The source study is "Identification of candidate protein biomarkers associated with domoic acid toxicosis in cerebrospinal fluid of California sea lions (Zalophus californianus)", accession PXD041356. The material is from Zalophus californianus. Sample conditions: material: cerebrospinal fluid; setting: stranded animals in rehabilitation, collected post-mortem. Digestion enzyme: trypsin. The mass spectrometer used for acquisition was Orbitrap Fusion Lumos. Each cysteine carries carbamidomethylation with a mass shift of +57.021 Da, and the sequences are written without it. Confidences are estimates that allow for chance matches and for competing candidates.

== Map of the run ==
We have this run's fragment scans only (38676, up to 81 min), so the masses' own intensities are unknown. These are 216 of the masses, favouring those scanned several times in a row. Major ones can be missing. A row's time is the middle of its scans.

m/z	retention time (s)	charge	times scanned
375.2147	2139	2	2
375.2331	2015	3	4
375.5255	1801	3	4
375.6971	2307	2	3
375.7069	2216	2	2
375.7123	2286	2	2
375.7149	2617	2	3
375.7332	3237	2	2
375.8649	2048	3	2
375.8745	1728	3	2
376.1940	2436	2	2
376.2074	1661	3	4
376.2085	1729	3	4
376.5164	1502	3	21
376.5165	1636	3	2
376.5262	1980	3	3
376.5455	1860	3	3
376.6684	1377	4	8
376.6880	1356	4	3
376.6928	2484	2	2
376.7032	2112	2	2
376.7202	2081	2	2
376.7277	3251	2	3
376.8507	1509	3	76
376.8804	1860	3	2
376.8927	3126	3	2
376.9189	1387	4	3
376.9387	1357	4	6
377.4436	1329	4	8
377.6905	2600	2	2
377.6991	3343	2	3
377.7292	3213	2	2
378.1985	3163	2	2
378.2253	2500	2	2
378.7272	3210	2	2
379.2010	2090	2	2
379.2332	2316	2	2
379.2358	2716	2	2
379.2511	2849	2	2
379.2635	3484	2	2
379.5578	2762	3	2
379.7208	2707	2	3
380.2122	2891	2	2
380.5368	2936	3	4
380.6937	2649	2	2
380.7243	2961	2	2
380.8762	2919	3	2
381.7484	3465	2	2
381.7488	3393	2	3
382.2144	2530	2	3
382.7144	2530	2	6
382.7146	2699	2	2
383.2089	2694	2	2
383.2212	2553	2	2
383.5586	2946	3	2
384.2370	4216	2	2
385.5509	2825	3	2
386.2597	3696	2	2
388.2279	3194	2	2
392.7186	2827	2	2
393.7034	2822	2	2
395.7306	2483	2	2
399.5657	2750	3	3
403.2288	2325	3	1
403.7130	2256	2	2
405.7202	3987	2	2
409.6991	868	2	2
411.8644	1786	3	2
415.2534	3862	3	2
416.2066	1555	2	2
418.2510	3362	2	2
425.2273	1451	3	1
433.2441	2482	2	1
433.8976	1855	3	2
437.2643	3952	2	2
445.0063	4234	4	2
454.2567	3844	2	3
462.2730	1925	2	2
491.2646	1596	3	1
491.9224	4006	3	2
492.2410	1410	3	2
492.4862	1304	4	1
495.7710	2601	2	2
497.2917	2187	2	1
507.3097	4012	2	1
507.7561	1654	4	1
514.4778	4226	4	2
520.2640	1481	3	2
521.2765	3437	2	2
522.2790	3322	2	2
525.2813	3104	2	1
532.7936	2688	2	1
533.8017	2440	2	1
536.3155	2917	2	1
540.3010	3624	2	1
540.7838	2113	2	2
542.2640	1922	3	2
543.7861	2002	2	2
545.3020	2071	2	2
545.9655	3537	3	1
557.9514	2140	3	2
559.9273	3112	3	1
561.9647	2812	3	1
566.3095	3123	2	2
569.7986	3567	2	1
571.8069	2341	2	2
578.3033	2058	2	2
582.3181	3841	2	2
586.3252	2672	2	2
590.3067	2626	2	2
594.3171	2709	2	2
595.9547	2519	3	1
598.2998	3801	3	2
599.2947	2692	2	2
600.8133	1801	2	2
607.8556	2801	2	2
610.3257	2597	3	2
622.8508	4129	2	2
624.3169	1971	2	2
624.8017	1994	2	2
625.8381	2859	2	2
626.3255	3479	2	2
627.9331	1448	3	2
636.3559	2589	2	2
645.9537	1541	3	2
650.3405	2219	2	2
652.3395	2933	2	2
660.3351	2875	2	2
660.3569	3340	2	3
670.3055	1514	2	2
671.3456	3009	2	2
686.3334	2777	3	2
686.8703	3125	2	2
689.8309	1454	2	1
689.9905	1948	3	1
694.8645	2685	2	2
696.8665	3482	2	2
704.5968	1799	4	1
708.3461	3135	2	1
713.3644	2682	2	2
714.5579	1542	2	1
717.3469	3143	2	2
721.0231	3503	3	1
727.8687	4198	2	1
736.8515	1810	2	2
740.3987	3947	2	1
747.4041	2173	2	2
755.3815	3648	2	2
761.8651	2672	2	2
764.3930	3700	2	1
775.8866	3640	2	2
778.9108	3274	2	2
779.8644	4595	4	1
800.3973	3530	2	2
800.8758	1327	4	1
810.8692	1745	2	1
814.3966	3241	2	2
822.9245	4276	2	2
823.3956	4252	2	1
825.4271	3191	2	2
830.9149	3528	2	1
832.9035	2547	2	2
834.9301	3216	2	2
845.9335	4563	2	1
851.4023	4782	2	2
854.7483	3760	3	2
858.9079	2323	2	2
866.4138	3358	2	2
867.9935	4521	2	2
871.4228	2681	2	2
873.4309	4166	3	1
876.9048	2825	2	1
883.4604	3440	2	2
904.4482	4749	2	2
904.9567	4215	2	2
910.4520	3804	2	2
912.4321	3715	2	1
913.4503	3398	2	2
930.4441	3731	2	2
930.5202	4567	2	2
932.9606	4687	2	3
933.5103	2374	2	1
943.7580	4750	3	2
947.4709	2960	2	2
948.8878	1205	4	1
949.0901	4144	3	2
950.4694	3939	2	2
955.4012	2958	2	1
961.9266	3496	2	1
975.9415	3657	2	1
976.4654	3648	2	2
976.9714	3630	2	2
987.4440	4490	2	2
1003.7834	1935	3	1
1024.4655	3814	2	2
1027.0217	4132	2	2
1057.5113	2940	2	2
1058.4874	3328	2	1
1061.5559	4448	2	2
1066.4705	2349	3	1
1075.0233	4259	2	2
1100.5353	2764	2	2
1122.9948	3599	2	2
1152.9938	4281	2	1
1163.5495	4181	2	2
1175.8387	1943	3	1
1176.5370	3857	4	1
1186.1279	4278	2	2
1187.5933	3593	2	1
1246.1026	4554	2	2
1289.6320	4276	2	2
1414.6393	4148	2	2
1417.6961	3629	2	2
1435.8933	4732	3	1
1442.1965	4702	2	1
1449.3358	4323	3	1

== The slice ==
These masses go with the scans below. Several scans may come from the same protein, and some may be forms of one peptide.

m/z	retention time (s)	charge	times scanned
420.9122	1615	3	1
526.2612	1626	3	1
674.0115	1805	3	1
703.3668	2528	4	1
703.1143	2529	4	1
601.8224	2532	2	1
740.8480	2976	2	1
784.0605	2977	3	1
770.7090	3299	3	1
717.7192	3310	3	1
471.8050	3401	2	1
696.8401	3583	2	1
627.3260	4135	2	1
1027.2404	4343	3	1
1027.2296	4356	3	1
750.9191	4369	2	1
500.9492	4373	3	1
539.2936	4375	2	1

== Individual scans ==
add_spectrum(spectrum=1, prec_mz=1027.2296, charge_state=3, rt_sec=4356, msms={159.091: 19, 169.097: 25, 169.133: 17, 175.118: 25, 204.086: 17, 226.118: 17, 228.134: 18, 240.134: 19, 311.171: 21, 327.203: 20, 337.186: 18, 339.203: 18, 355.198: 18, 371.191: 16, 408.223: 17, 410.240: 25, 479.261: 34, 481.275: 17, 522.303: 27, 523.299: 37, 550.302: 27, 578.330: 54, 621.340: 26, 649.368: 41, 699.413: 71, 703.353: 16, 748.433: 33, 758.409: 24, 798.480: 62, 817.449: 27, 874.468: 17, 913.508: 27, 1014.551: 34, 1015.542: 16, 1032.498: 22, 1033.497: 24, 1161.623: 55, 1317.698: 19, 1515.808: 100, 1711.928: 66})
Sequences that fit:
1. AVPAPAAAVPAAGPGVAPVPTGVFTDVPISNIR: 90%
Protein: Acetyltransferase component of pyruvate dehydrogenase complex (DLAT, A0A6J2BUP4)
Peaks accounted for:
y1 +R	175.118
y6	699.413
y7 +V	798.480
y8 +D	913.508
y9 +T	1014.551
y10 +F	1161.623
y12 +GV	1317.698
y14 +PT	1515.808
y14^2	758.409
y16 +PV	1711.928
b4	339.203
b7 +PAA	578.330
b8 +A	649.368
b9 +V	748.433
internal PA	169.097
internal AGP	226.118
internal NI	228.134
internal APA	240.134
internal APAA	311.171
internal PAPA	337.186
internal VPTG	355.198
internal PAPAA	408.223
internal PAAAV	410.240
internal PAPAAA	479.261

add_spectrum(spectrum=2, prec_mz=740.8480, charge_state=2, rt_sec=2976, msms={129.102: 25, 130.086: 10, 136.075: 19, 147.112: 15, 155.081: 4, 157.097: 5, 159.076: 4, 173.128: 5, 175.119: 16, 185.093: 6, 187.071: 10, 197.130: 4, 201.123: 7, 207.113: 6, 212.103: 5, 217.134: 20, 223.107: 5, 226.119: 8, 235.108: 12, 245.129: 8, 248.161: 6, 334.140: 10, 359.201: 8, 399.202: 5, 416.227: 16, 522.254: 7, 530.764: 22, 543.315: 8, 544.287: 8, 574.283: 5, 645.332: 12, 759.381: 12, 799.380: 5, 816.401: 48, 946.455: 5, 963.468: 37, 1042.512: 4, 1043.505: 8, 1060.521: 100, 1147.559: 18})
Sequences that fit:
1. ADFSPFGNTQGPSR: 99%
Protein: Rab3 GTPase-activating protein non-catalytic subunit isoform X1 (RAB3GAP2, A0A6J2E9G2)
Peaks accounted for:
y1 +R	175.119
y3 +PS	359.201
y4 +G	416.227
y5 +Q	544.287
y6 +T	645.332
y7 +N	759.381
y8 +G	816.401
y9 +F	963.468
y10 +P	1060.521
y10^2	530.764
y11 +S	1147.559
y11^2	574.283
b2 +AD	187.071
b3 +F	334.140
y2-NH3	245.129
y4-NH3	399.202
y8-NH3	799.380
y9-NH3	946.455
y10-H2O	1042.512
y10-NH3	1043.505
y10-NH3^2	522.254
a2	159.076
internal GP	155.081
internal SP-CO	157.097
internal SP	185.093
internal FS-CO	207.113
internal FS	235.108

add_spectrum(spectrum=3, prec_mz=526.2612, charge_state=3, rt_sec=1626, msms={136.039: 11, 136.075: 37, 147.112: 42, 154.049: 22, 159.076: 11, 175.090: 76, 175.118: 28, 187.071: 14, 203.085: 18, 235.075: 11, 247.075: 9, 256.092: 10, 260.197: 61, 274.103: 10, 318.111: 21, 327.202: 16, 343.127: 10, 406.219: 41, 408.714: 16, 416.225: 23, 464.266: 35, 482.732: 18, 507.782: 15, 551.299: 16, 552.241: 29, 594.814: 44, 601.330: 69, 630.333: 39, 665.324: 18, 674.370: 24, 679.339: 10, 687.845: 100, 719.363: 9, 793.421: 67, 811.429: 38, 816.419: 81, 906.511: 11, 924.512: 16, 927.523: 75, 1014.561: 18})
Sequences that fit:
1. AMDASSSPTKPETVR: 99%
Protein: Microtubule-actin cross-linking factor 1 isoform X12 (MACF1, A0A6J2FCI8)
Peaks accounted for:
y1 +R	175.118
y5	601.330
y8 +PTK	927.523
y8^2	464.266
y9 +S	1014.561
y9^2	507.782
y10^2 +S	551.299
y11^2 +S	594.814
y12^2 +A	630.333
y13^2 +D	687.845
b2 +AM	203.085
b3 +D	318.111
y13-NH3^2	679.339
a2	175.090
internal AS	159.076
internal DA	187.071
internal MD	247.075
internal DAS-H2O	256.092
internal DAS	274.103
internal PTK	327.202

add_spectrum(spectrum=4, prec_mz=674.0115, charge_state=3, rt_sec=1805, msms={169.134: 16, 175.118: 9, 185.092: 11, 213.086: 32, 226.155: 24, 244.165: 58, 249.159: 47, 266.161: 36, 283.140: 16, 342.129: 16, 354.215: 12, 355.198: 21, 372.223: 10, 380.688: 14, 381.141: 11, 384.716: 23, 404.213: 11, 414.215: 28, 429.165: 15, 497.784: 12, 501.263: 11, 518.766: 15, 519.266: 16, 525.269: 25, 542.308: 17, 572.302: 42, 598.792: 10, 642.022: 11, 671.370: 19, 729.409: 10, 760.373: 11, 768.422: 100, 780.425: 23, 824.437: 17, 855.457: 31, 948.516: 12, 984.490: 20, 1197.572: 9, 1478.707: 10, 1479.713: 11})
Sequences that fit:
1. YIHKPANPDESPVAEQPK: 99%
Protein: Centrosomal protein of 76 kDa (CEP76, A0A6J2BM83)
Peaks accounted for:
y2 +PK	244.165
y3 +Q	372.223
y4 +E	501.263
y5 +A	572.302
y6 +V	671.370
y7 +P	768.422
y7^2	384.716
y8 +S	855.457
y9 +E	984.490
y11^2 +PD	598.792
y14 +PAN	1478.707
b3 +YIH	414.215
b4 +K	542.308
b7 +PAN	824.437
b9^2 +PD	518.766
b14^2	760.373
y2-H2O	226.155
y3-H2O	354.215
y3-NH3	355.198
b7-NH3^2	404.213
a2	249.159
internal SP	185.092
internal PD	213.086
internal HK	266.161
internal PAN	283.140
internal PDE	342.129
internal PVAEQ	525.269
b9^2 iso1	519.266
y14 iso1	1479.713

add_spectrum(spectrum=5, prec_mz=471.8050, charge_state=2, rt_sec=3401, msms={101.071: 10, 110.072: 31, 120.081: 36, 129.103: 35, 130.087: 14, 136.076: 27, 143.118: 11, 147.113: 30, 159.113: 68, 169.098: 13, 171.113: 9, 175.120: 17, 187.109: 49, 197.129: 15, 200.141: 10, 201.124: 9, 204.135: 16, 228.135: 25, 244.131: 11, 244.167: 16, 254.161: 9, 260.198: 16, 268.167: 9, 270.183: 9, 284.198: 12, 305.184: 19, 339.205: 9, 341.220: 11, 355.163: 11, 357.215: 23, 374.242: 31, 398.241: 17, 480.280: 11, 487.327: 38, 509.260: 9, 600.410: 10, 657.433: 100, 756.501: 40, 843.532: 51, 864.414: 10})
Sequences that fit:
1. VSVGILNIK: 99%
Protein: Centrosomal protein of 76 kDa (CEP76, A0A6J2BM83)
Peaks accounted for:
y1 +K	147.113
y2 +I	260.198
y3 +N	374.242
y4 +L	487.327
y4^2	244.167
y5 +I	600.410
y6 +G	657.433
y7 +V	756.501
y8 +S	843.532
b2 +VS	187.109
y1-H2O	129.103
y1-NH3	130.087
y3-NH3	357.215
b2-H2O	169.098
b3-H2O	268.167
a2	159.113
internal GI-CO	143.118
internal GI	171.113
internal LN-CO	200.141
internal LN	228.135
internal SVG	244.131
internal VGI	270.183
internal GIL	284.198
internal ILN	341.220
internal GILN	398.241

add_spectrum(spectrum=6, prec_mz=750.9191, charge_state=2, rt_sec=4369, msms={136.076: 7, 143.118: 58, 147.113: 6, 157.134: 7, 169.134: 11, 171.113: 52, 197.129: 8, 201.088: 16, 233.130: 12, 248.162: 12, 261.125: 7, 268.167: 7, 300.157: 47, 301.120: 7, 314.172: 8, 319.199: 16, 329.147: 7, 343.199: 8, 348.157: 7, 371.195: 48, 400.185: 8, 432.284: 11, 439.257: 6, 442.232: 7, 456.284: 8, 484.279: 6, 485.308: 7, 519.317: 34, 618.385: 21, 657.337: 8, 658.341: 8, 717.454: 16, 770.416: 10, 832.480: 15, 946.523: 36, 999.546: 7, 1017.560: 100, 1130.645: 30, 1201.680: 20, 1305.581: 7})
Sequences that fit:
1. GLEAIANDVVSLATK: 99%
Protein: Acetyltransferase component of pyruvate dehydrogenase complex (DLAT, A0A6J2BUP4)
Peaks accounted for:
y1 +K	147.113
y2 +T	248.162
y3 +A	319.199
y4 +L	432.284
y5 +S	519.317
y6 +V	618.385
y7 +V	717.454
y8 +D	832.480
y9 +N	946.523
y10 +A	1017.560
y11 +I	1130.645
y12 +A	1201.680
b2 +GL	171.113
b3 +E	300.157
b4 +A	371.195
b5 +I	484.279
y10-H2O	999.546
a2	143.118
a4	343.199
a5	456.284
internal EA	201.088
internal LEA	314.172
internal NDV	329.147
internal ANDV	400.185

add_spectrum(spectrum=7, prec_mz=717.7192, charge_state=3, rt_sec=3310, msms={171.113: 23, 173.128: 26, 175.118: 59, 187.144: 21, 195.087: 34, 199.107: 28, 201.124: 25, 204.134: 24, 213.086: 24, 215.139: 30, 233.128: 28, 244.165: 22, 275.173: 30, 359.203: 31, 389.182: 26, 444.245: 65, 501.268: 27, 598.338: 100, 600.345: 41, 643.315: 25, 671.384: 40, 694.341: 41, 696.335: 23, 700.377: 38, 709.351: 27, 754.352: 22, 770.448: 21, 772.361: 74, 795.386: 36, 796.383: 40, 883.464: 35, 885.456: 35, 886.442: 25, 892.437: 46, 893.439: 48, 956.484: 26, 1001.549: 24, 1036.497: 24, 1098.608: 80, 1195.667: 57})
Sequences that fit:
1. GHFTSLELAPPSTLTTTHLK: 90%
Protein: Microtubule-actin cross-linking factor 1 isoform X12 (MACF1, A0A6J2FCI8)
Peaks accounted for:
y9	1001.549
y10 +P	1098.608
y11 +P	1195.667
y11^2	598.338
b2 +GH	195.087
b6	643.315
b7 +E	772.361
b8 +L	885.456
b9 +A	956.484
b7-H2O	754.352
Another precursor seems to contribute: ETIELVHTEPTEVAQLPSR, 3+, precursor 717.04. Ions: y1 175.118, y3 359.203, y5 600.345, y6 671.384, y7 770.448

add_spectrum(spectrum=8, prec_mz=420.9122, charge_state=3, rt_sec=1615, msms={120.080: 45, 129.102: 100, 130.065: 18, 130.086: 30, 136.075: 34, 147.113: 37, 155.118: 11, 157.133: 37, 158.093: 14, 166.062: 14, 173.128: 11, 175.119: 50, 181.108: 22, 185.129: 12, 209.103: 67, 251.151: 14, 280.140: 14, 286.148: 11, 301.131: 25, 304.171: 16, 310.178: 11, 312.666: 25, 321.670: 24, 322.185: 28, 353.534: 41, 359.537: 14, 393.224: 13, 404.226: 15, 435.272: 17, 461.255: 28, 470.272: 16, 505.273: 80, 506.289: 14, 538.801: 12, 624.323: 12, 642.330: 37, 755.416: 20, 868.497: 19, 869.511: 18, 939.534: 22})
Sequences that fit:
1. LAHALLHTQTR: 99%
Protein: Rab3 GTPase-activating protein non-catalytic subunit isoform X1 (RAB3GAP2, A0A6J2E9G2)
Peaks accounted for:
y1 +R	175.119
y3 +QT	404.226
y4 +T	505.273
y5 +H	642.330
y5^2	321.670
y6 +L	755.416
y7 +L	868.497
y8 +A	939.534
y8^2	470.272
y9^2 +H	538.801
y9^3	359.537
b2 +LA	185.129
b3 +H	322.185
b4 +A	393.224
y1-NH3	158.093
y5-H2O	624.323
y5-H2O^2	312.666
a2	157.133
internal AH-CO	181.108
internal AH	209.103
internal LH	251.151
internal AHA	280.140
internal HALL	435.272

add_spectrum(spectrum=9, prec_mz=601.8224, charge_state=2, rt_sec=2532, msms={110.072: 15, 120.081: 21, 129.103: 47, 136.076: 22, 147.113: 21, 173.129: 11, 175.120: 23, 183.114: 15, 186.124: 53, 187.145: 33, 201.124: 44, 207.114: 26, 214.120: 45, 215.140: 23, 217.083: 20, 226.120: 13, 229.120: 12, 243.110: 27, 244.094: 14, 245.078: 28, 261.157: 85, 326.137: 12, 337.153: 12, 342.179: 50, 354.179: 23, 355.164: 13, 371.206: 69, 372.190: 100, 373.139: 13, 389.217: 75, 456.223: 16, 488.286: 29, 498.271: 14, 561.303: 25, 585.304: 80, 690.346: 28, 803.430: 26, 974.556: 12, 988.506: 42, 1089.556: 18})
Sequences that fit:
1. ITGQLEGLESR: 99%
Protein: Microtubule-actin cross-linking factor 1 isoform X12 (MACF1, A0A6J2FCI8)
Peaks accounted for:
y1 +R	175.120
y5	561.303
y6 +E	690.346
y7 +L	803.430
y9 +GQ	988.506
y10 +T	1089.556
b2 +IT	215.140
a2	187.145

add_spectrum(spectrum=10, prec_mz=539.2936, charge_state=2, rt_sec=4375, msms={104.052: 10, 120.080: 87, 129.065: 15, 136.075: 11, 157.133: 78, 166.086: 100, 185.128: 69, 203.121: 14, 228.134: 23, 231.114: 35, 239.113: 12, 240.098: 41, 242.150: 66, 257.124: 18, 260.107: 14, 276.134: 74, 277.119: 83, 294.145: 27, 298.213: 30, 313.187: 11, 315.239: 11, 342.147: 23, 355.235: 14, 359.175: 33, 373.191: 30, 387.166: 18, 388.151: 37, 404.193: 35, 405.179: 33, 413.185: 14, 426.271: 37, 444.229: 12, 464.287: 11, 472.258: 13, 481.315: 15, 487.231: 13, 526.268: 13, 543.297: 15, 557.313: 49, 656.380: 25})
Sequences that fit: unknown

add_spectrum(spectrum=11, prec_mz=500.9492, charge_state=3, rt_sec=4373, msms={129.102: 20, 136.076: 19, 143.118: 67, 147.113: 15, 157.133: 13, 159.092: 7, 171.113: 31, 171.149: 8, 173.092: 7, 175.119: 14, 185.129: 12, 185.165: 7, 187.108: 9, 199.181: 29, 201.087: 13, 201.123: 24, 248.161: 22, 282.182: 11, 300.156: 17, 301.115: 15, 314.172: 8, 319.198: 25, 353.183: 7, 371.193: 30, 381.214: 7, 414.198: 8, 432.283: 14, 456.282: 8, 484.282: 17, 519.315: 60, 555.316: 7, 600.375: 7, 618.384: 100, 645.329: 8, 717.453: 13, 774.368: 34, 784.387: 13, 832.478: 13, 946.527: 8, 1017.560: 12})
The same neutral mass as scan 6, at another charge and at about the same time. Shared peaks include scan 6's y3, y4, y5, y6, y7, y8, y9 and y10.
Sequences that fit:
1. GLEAIANDVVSLATK: 99%
Protein: Acetyltransferase component of pyruvate dehydrogenase complex (DLAT, A0A6J2BUP4)
Peaks accounted for:
y1 +K	147.113
y2 +T	248.161
y3 +A	319.198
y4 +L	432.283
y5 +S	519.315
y6 +V	618.384
y7 +V	717.453
y8 +D	832.478
y9 +N	946.527
y10 +A	1017.560
b2 +GL	171.113
b3 +E	300.156
b4 +A	371.193
b5 +I	484.282
b6 +A	555.316
b8 +ND	784.387
y1-H2O	129.102
y6-H2O	600.375
b4-H2O	353.183
a2	143.118
a5	456.282
internal AI-CO	157.133
internal AT	173.092
internal AI	185.129
internal VS	187.108
internal EA	201.087
internal SL	201.123
internal AND	301.115
internal LEA	314.172
internal IAND	414.198

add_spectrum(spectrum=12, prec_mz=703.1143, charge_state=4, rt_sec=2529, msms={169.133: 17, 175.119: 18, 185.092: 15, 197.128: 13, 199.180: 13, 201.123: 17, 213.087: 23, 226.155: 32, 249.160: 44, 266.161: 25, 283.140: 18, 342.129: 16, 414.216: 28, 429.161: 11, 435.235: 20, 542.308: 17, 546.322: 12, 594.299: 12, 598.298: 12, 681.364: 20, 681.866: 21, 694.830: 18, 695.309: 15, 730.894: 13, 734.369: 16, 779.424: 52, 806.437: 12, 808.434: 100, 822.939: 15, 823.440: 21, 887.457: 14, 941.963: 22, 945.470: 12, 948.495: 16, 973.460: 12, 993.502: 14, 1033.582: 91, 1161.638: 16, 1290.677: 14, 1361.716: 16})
Relative to scan 4, the neutral mass is about 789.42 Da heavier. Recurring here: that scan's b3 and b4. Shifted by that mass, divided by the ion's charge: that scan's y2 to 1033.582 (y8 here), y3 to 1161.638 (y9 here), y4 to 1290.677 (y10 here), y5 to 1361.716 (y11 here), y7^2 to 779.424 (y13^2 here).
Sequences that fit:
1. YIHKPANPDESPVAEQPKPLYPYR: 99%
Protein: Centrosomal protein of 76 kDa (CEP76, A0A6J2BM83)
Peaks accounted for:
y1 +R	175.119
y3 +PY	435.235
y4 +Y	598.298
y6 +PL	808.434
y8 +PK	1033.582
y9 +Q	1161.638
y10 +E	1290.677
y11 +A	1361.716
y11^2	681.364
y12^2 +V	730.894
y13^2 +P	779.424
y14^2 +S	822.939
y15^2 +E	887.457
y17^2 +PD	993.502
b3 +YIH	414.216
b4 +K	542.308
b7-H2O	806.437
a2	249.160
internal PV-CO	169.133
internal SP	185.092
internal PV	197.128
internal PD	213.087
internal KP	226.155
internal HK	266.161
internal PAN	283.140
internal PDE	342.129
internal PDES	429.161
y11^2 iso1	681.866
y14^2 iso1	823.440

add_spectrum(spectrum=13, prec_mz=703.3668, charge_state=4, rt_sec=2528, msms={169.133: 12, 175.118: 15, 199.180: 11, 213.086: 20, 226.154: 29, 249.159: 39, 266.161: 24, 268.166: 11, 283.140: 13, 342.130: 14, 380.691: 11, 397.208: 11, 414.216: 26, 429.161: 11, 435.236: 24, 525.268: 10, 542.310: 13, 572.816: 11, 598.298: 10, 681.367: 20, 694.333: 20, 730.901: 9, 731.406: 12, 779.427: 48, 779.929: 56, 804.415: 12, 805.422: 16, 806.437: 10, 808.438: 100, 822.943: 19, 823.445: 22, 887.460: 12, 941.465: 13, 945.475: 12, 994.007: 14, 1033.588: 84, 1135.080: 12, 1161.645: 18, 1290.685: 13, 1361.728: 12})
Sequences that fit:
1. YIHKPANPDESPVAEQPKPLYPYR via the M+1 peak: 98%
Protein: Centrosomal protein of 76 kDa (CEP76, A0A6J2BM83)
Peaks accounted for:
y1 +R	175.118
y3 +PY	435.236
y4 +Y	598.298
y6 +PL	808.438
y8 +PK	1033.588
y9 +Q	1161.645
y10 +E	1290.685
y11 +A	1361.728
y11^2	681.367
y12^2 +V	730.901
y13^2 +P	779.427
y14^2 +S	822.943
y15^2 +E	887.460
b3 +YIH	414.216
b4 +K	542.310
y9-NH3^2	572.816
b7-H2O	806.437
a2	249.159
internal PD	213.086
internal KP	226.154
internal HK	266.161
internal PVA	268.166
internal PAN	283.140
internal PDE	342.130
internal PVAE	397.208
internal PDES	429.161
internal PVAEQ	525.268
y12^2 iso1	731.406
y13^2 iso1	779.929
y14^2 iso1	823.445

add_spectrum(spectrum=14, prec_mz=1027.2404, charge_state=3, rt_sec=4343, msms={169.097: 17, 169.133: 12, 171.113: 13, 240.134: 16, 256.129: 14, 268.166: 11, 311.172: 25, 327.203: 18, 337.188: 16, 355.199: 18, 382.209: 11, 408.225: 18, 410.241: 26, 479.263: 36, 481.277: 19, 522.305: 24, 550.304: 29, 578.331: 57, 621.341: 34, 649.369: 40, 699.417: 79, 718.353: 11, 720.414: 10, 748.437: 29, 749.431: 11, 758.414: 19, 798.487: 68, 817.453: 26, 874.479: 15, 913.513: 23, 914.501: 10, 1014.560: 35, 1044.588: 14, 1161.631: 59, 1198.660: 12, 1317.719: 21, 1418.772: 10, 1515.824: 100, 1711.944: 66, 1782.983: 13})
Same precursor as scan 1 and at about the same time. The peaks in common include scan 1's y7, y8, y9, y10, y12, y14, y14^2 and y16.
Sequences that fit:
1. AVPAPAAAVPAAGPGVAPVPTGVFTDVPISNIR: 99%
Protein: Acetyltransferase component of pyruvate dehydrogenase complex (DLAT, A0A6J2BUP4)
Peaks accounted for:
y6	699.417
y7 +V	798.487
y8 +D	913.513
y9 +T	1014.560
y10 +F	1161.631
y12 +GV	1317.719
y13 +T	1418.772
y14 +P	1515.824
y14^2	758.414
y16 +PV	1711.944
y17 +A	1782.983
b2 +AV	171.113
b3 +P	268.166
b7	578.331
b8 +A	649.369
b9 +V	748.437
b13	1044.588
b15 +PG	1198.660
internal PA	169.097
internal APA	240.134
internal PTG	256.129
internal APAA	311.172
internal PAPA	337.188
internal VPTG	355.199
internal PAPAA	408.225
internal PAAAV	410.241
internal PAPAAA	479.263

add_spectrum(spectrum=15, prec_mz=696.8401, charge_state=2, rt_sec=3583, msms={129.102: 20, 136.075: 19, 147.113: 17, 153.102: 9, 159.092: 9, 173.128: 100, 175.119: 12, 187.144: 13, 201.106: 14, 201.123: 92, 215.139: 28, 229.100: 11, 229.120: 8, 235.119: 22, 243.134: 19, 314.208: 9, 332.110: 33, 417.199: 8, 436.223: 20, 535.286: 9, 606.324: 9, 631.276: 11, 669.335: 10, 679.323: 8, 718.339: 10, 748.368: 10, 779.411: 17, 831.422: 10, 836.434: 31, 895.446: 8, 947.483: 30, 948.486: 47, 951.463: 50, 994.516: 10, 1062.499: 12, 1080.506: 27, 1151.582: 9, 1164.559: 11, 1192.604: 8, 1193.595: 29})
Sequences that fit:
1. DIEGFLEENQAK: 90%
Protein: Microtubule-actin cross-linking factor 1 isoform X12 (MACF1, A0A6J2FCI8)
Peaks accounted for:
y1 +K	147.113
y6	718.339
y7 +L	831.422
y10 +EGF	1164.559
b2 +DI	229.120
y1-H2O	129.102
a2	201.123

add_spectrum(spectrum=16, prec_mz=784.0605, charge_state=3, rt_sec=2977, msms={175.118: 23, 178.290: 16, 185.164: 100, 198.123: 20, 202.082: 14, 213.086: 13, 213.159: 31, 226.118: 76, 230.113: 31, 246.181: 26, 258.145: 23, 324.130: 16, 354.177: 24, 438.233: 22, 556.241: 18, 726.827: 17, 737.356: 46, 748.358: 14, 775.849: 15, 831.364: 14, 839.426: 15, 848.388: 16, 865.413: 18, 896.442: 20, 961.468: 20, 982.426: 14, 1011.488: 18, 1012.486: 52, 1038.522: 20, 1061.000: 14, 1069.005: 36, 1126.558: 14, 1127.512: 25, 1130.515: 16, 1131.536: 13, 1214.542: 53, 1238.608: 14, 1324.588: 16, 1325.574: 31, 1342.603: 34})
Sequences that fit:
1. VLDTENSFEEGREPSATGALVK via the M+1 peak: 60%
2. something else: 40%
Protein: Microtubule-actin cross-linking factor 1 isoform X12 (MACF1, A0A6J2FCI8), if the peptide is right
Peaks accounted for:
y2 +VK	246.181
y16^2	839.426
y17^2 +N	896.442
y19^2 +TE	1011.488
y20^2 +D	1069.005
b2 +VL	213.159
a2	185.164
internal ATG	230.113

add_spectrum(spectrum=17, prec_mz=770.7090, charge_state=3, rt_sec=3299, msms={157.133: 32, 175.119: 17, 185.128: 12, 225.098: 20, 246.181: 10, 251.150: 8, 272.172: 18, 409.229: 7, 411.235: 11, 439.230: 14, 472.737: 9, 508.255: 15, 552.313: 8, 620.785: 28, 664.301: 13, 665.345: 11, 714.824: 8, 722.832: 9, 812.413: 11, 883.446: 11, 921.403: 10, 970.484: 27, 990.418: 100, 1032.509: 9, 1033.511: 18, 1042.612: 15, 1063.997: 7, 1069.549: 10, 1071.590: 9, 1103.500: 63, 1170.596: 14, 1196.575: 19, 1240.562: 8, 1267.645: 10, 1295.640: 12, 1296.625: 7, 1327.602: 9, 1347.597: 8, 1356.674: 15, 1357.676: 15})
Sequences that fit:
1. AIEEGVSHMWTVSAFQQHPR: 99%
Protein: Glucosamine-6-phosphate isomerase (GNPDA1, A0A6J2DZJ0)
Peaks accounted for:
y1 +R	175.119
y2 +P	272.172
y3 +H	409.229
y5 +QQ	665.345
y6 +F	812.413
y7 +A	883.446
y8 +S	970.484
y9 +V	1069.549
y10 +T	1170.596
y11 +W	1356.674
b2 +AI	185.128
a2	157.133
y11 iso1	1357.676

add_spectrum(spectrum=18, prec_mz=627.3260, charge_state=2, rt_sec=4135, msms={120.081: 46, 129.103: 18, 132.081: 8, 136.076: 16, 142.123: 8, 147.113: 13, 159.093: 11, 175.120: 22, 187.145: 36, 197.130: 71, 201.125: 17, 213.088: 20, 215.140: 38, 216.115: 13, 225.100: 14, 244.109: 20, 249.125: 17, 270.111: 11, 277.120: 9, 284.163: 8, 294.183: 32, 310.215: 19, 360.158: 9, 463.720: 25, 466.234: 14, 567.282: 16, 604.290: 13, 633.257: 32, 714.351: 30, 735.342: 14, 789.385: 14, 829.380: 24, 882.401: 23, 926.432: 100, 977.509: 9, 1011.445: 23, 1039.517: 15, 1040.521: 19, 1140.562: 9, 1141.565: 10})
Sequences that fit:
1. ITLPDFTGDFK: 99%
Protein: Lipopolysaccharide-binding protein (LOC113937934, A0A6J2FBL2)
Peaks accounted for:
y1 +K	147.113
y2 +F	294.183
y4 +GD	466.234
y5 +T	567.282
y6 +F	714.351
y7 +D	829.380
y8 +P	926.432
y8^2	463.720
y9 +L	1039.517
y10 +T	1140.562
b2 +IT	215.140
y1-H2O	129.103
b2-H2O	197.130
b3-H2O	310.215
a2	187.145
internal PD	213.088
internal FT	249.125
internal PDF	360.158
internal PDFTGD	633.257
F immonium	120.081
y9 iso1	1040.521
y10 iso1	1141.565

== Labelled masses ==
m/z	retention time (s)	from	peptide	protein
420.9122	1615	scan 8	LAHALLHTQTR	RAB3GAP2
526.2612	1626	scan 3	AMDASSSPTKPETVR	MACF1
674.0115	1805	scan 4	YIHKPANPDESPVAEQPK	CEP76
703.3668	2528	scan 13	YIHKPANPDESPVAEQPKPLYPYR via the M+1 peak	CEP76
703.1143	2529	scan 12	YIHKPANPDESPVAEQPKPLYPYR	CEP76
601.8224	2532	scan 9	ITGQLEGLESR	MACF1
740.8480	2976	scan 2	ADFSPFGNTQGPSR	RAB3GAP2
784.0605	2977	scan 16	VLDTENSFEEGREPSATGALVK via the M+1 peak (uncertain)	MACF1, if the peptide is right
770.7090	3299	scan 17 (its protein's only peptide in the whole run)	AIEEGVSHMWTVSAFQQHPR	GNPDA1 (rests on one peptide)
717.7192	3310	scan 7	GHFTSLELAPPSTLTTTHLK	MACF1
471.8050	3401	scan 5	VSVGILNIK	CEP76
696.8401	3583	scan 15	DIEGFLEENQAK	MACF1
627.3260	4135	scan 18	ITLPDFTGDFK	Lipopolysaccharide-binding protein (A0A6J2FBL2)
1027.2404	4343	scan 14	AVPAPAAAVPAAGPGVAPVPTGVFTDVPISNIR	DLAT
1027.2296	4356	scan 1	AVPAPAAAVPAAGPGVAPVPTGVFTDVPISNIR	DLAT
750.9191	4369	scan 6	GLEAIANDVVSLATK	DLAT
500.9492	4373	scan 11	GLEAIANDVVSLATK	DLAT
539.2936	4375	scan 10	not assigned	-

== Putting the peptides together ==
- Scans 1, 6, 11 and 14: 2 peptides of Acetyltransferase component of pyruvate dehydrogenase complex (DLAT, A0A6J2BUP4). These scans cover residues 397-429 and 533-547 of its 647 residues.
- Scans 2 and 8: 2 peptides of Rab3 GTPase-activating protein non-catalytic subunit isoform X1 (RAB3GAP2, A0A6J2E9G2). These scans cover residues 446-459 and 1312-1322 of its 1393 residues.
- Scans 3, 7, 9 and 15: 4 peptides of Microtubule-actin cross-linking factor 1 isoform X12 (MACF1, A0A6J2FCI8). These scans cover residues 530-549, 3678-3689, 4481-4495 and 5414-5424 of its 7559 residues. Scan 16 may belong here too.
- Scans 4, 5, 12 and 13: 3 peptides of Centrosomal protein of 76 kDa (CEP76, A0A6J2BM83). These scans cover residues 243-251 and 433-456 of its 661 residues.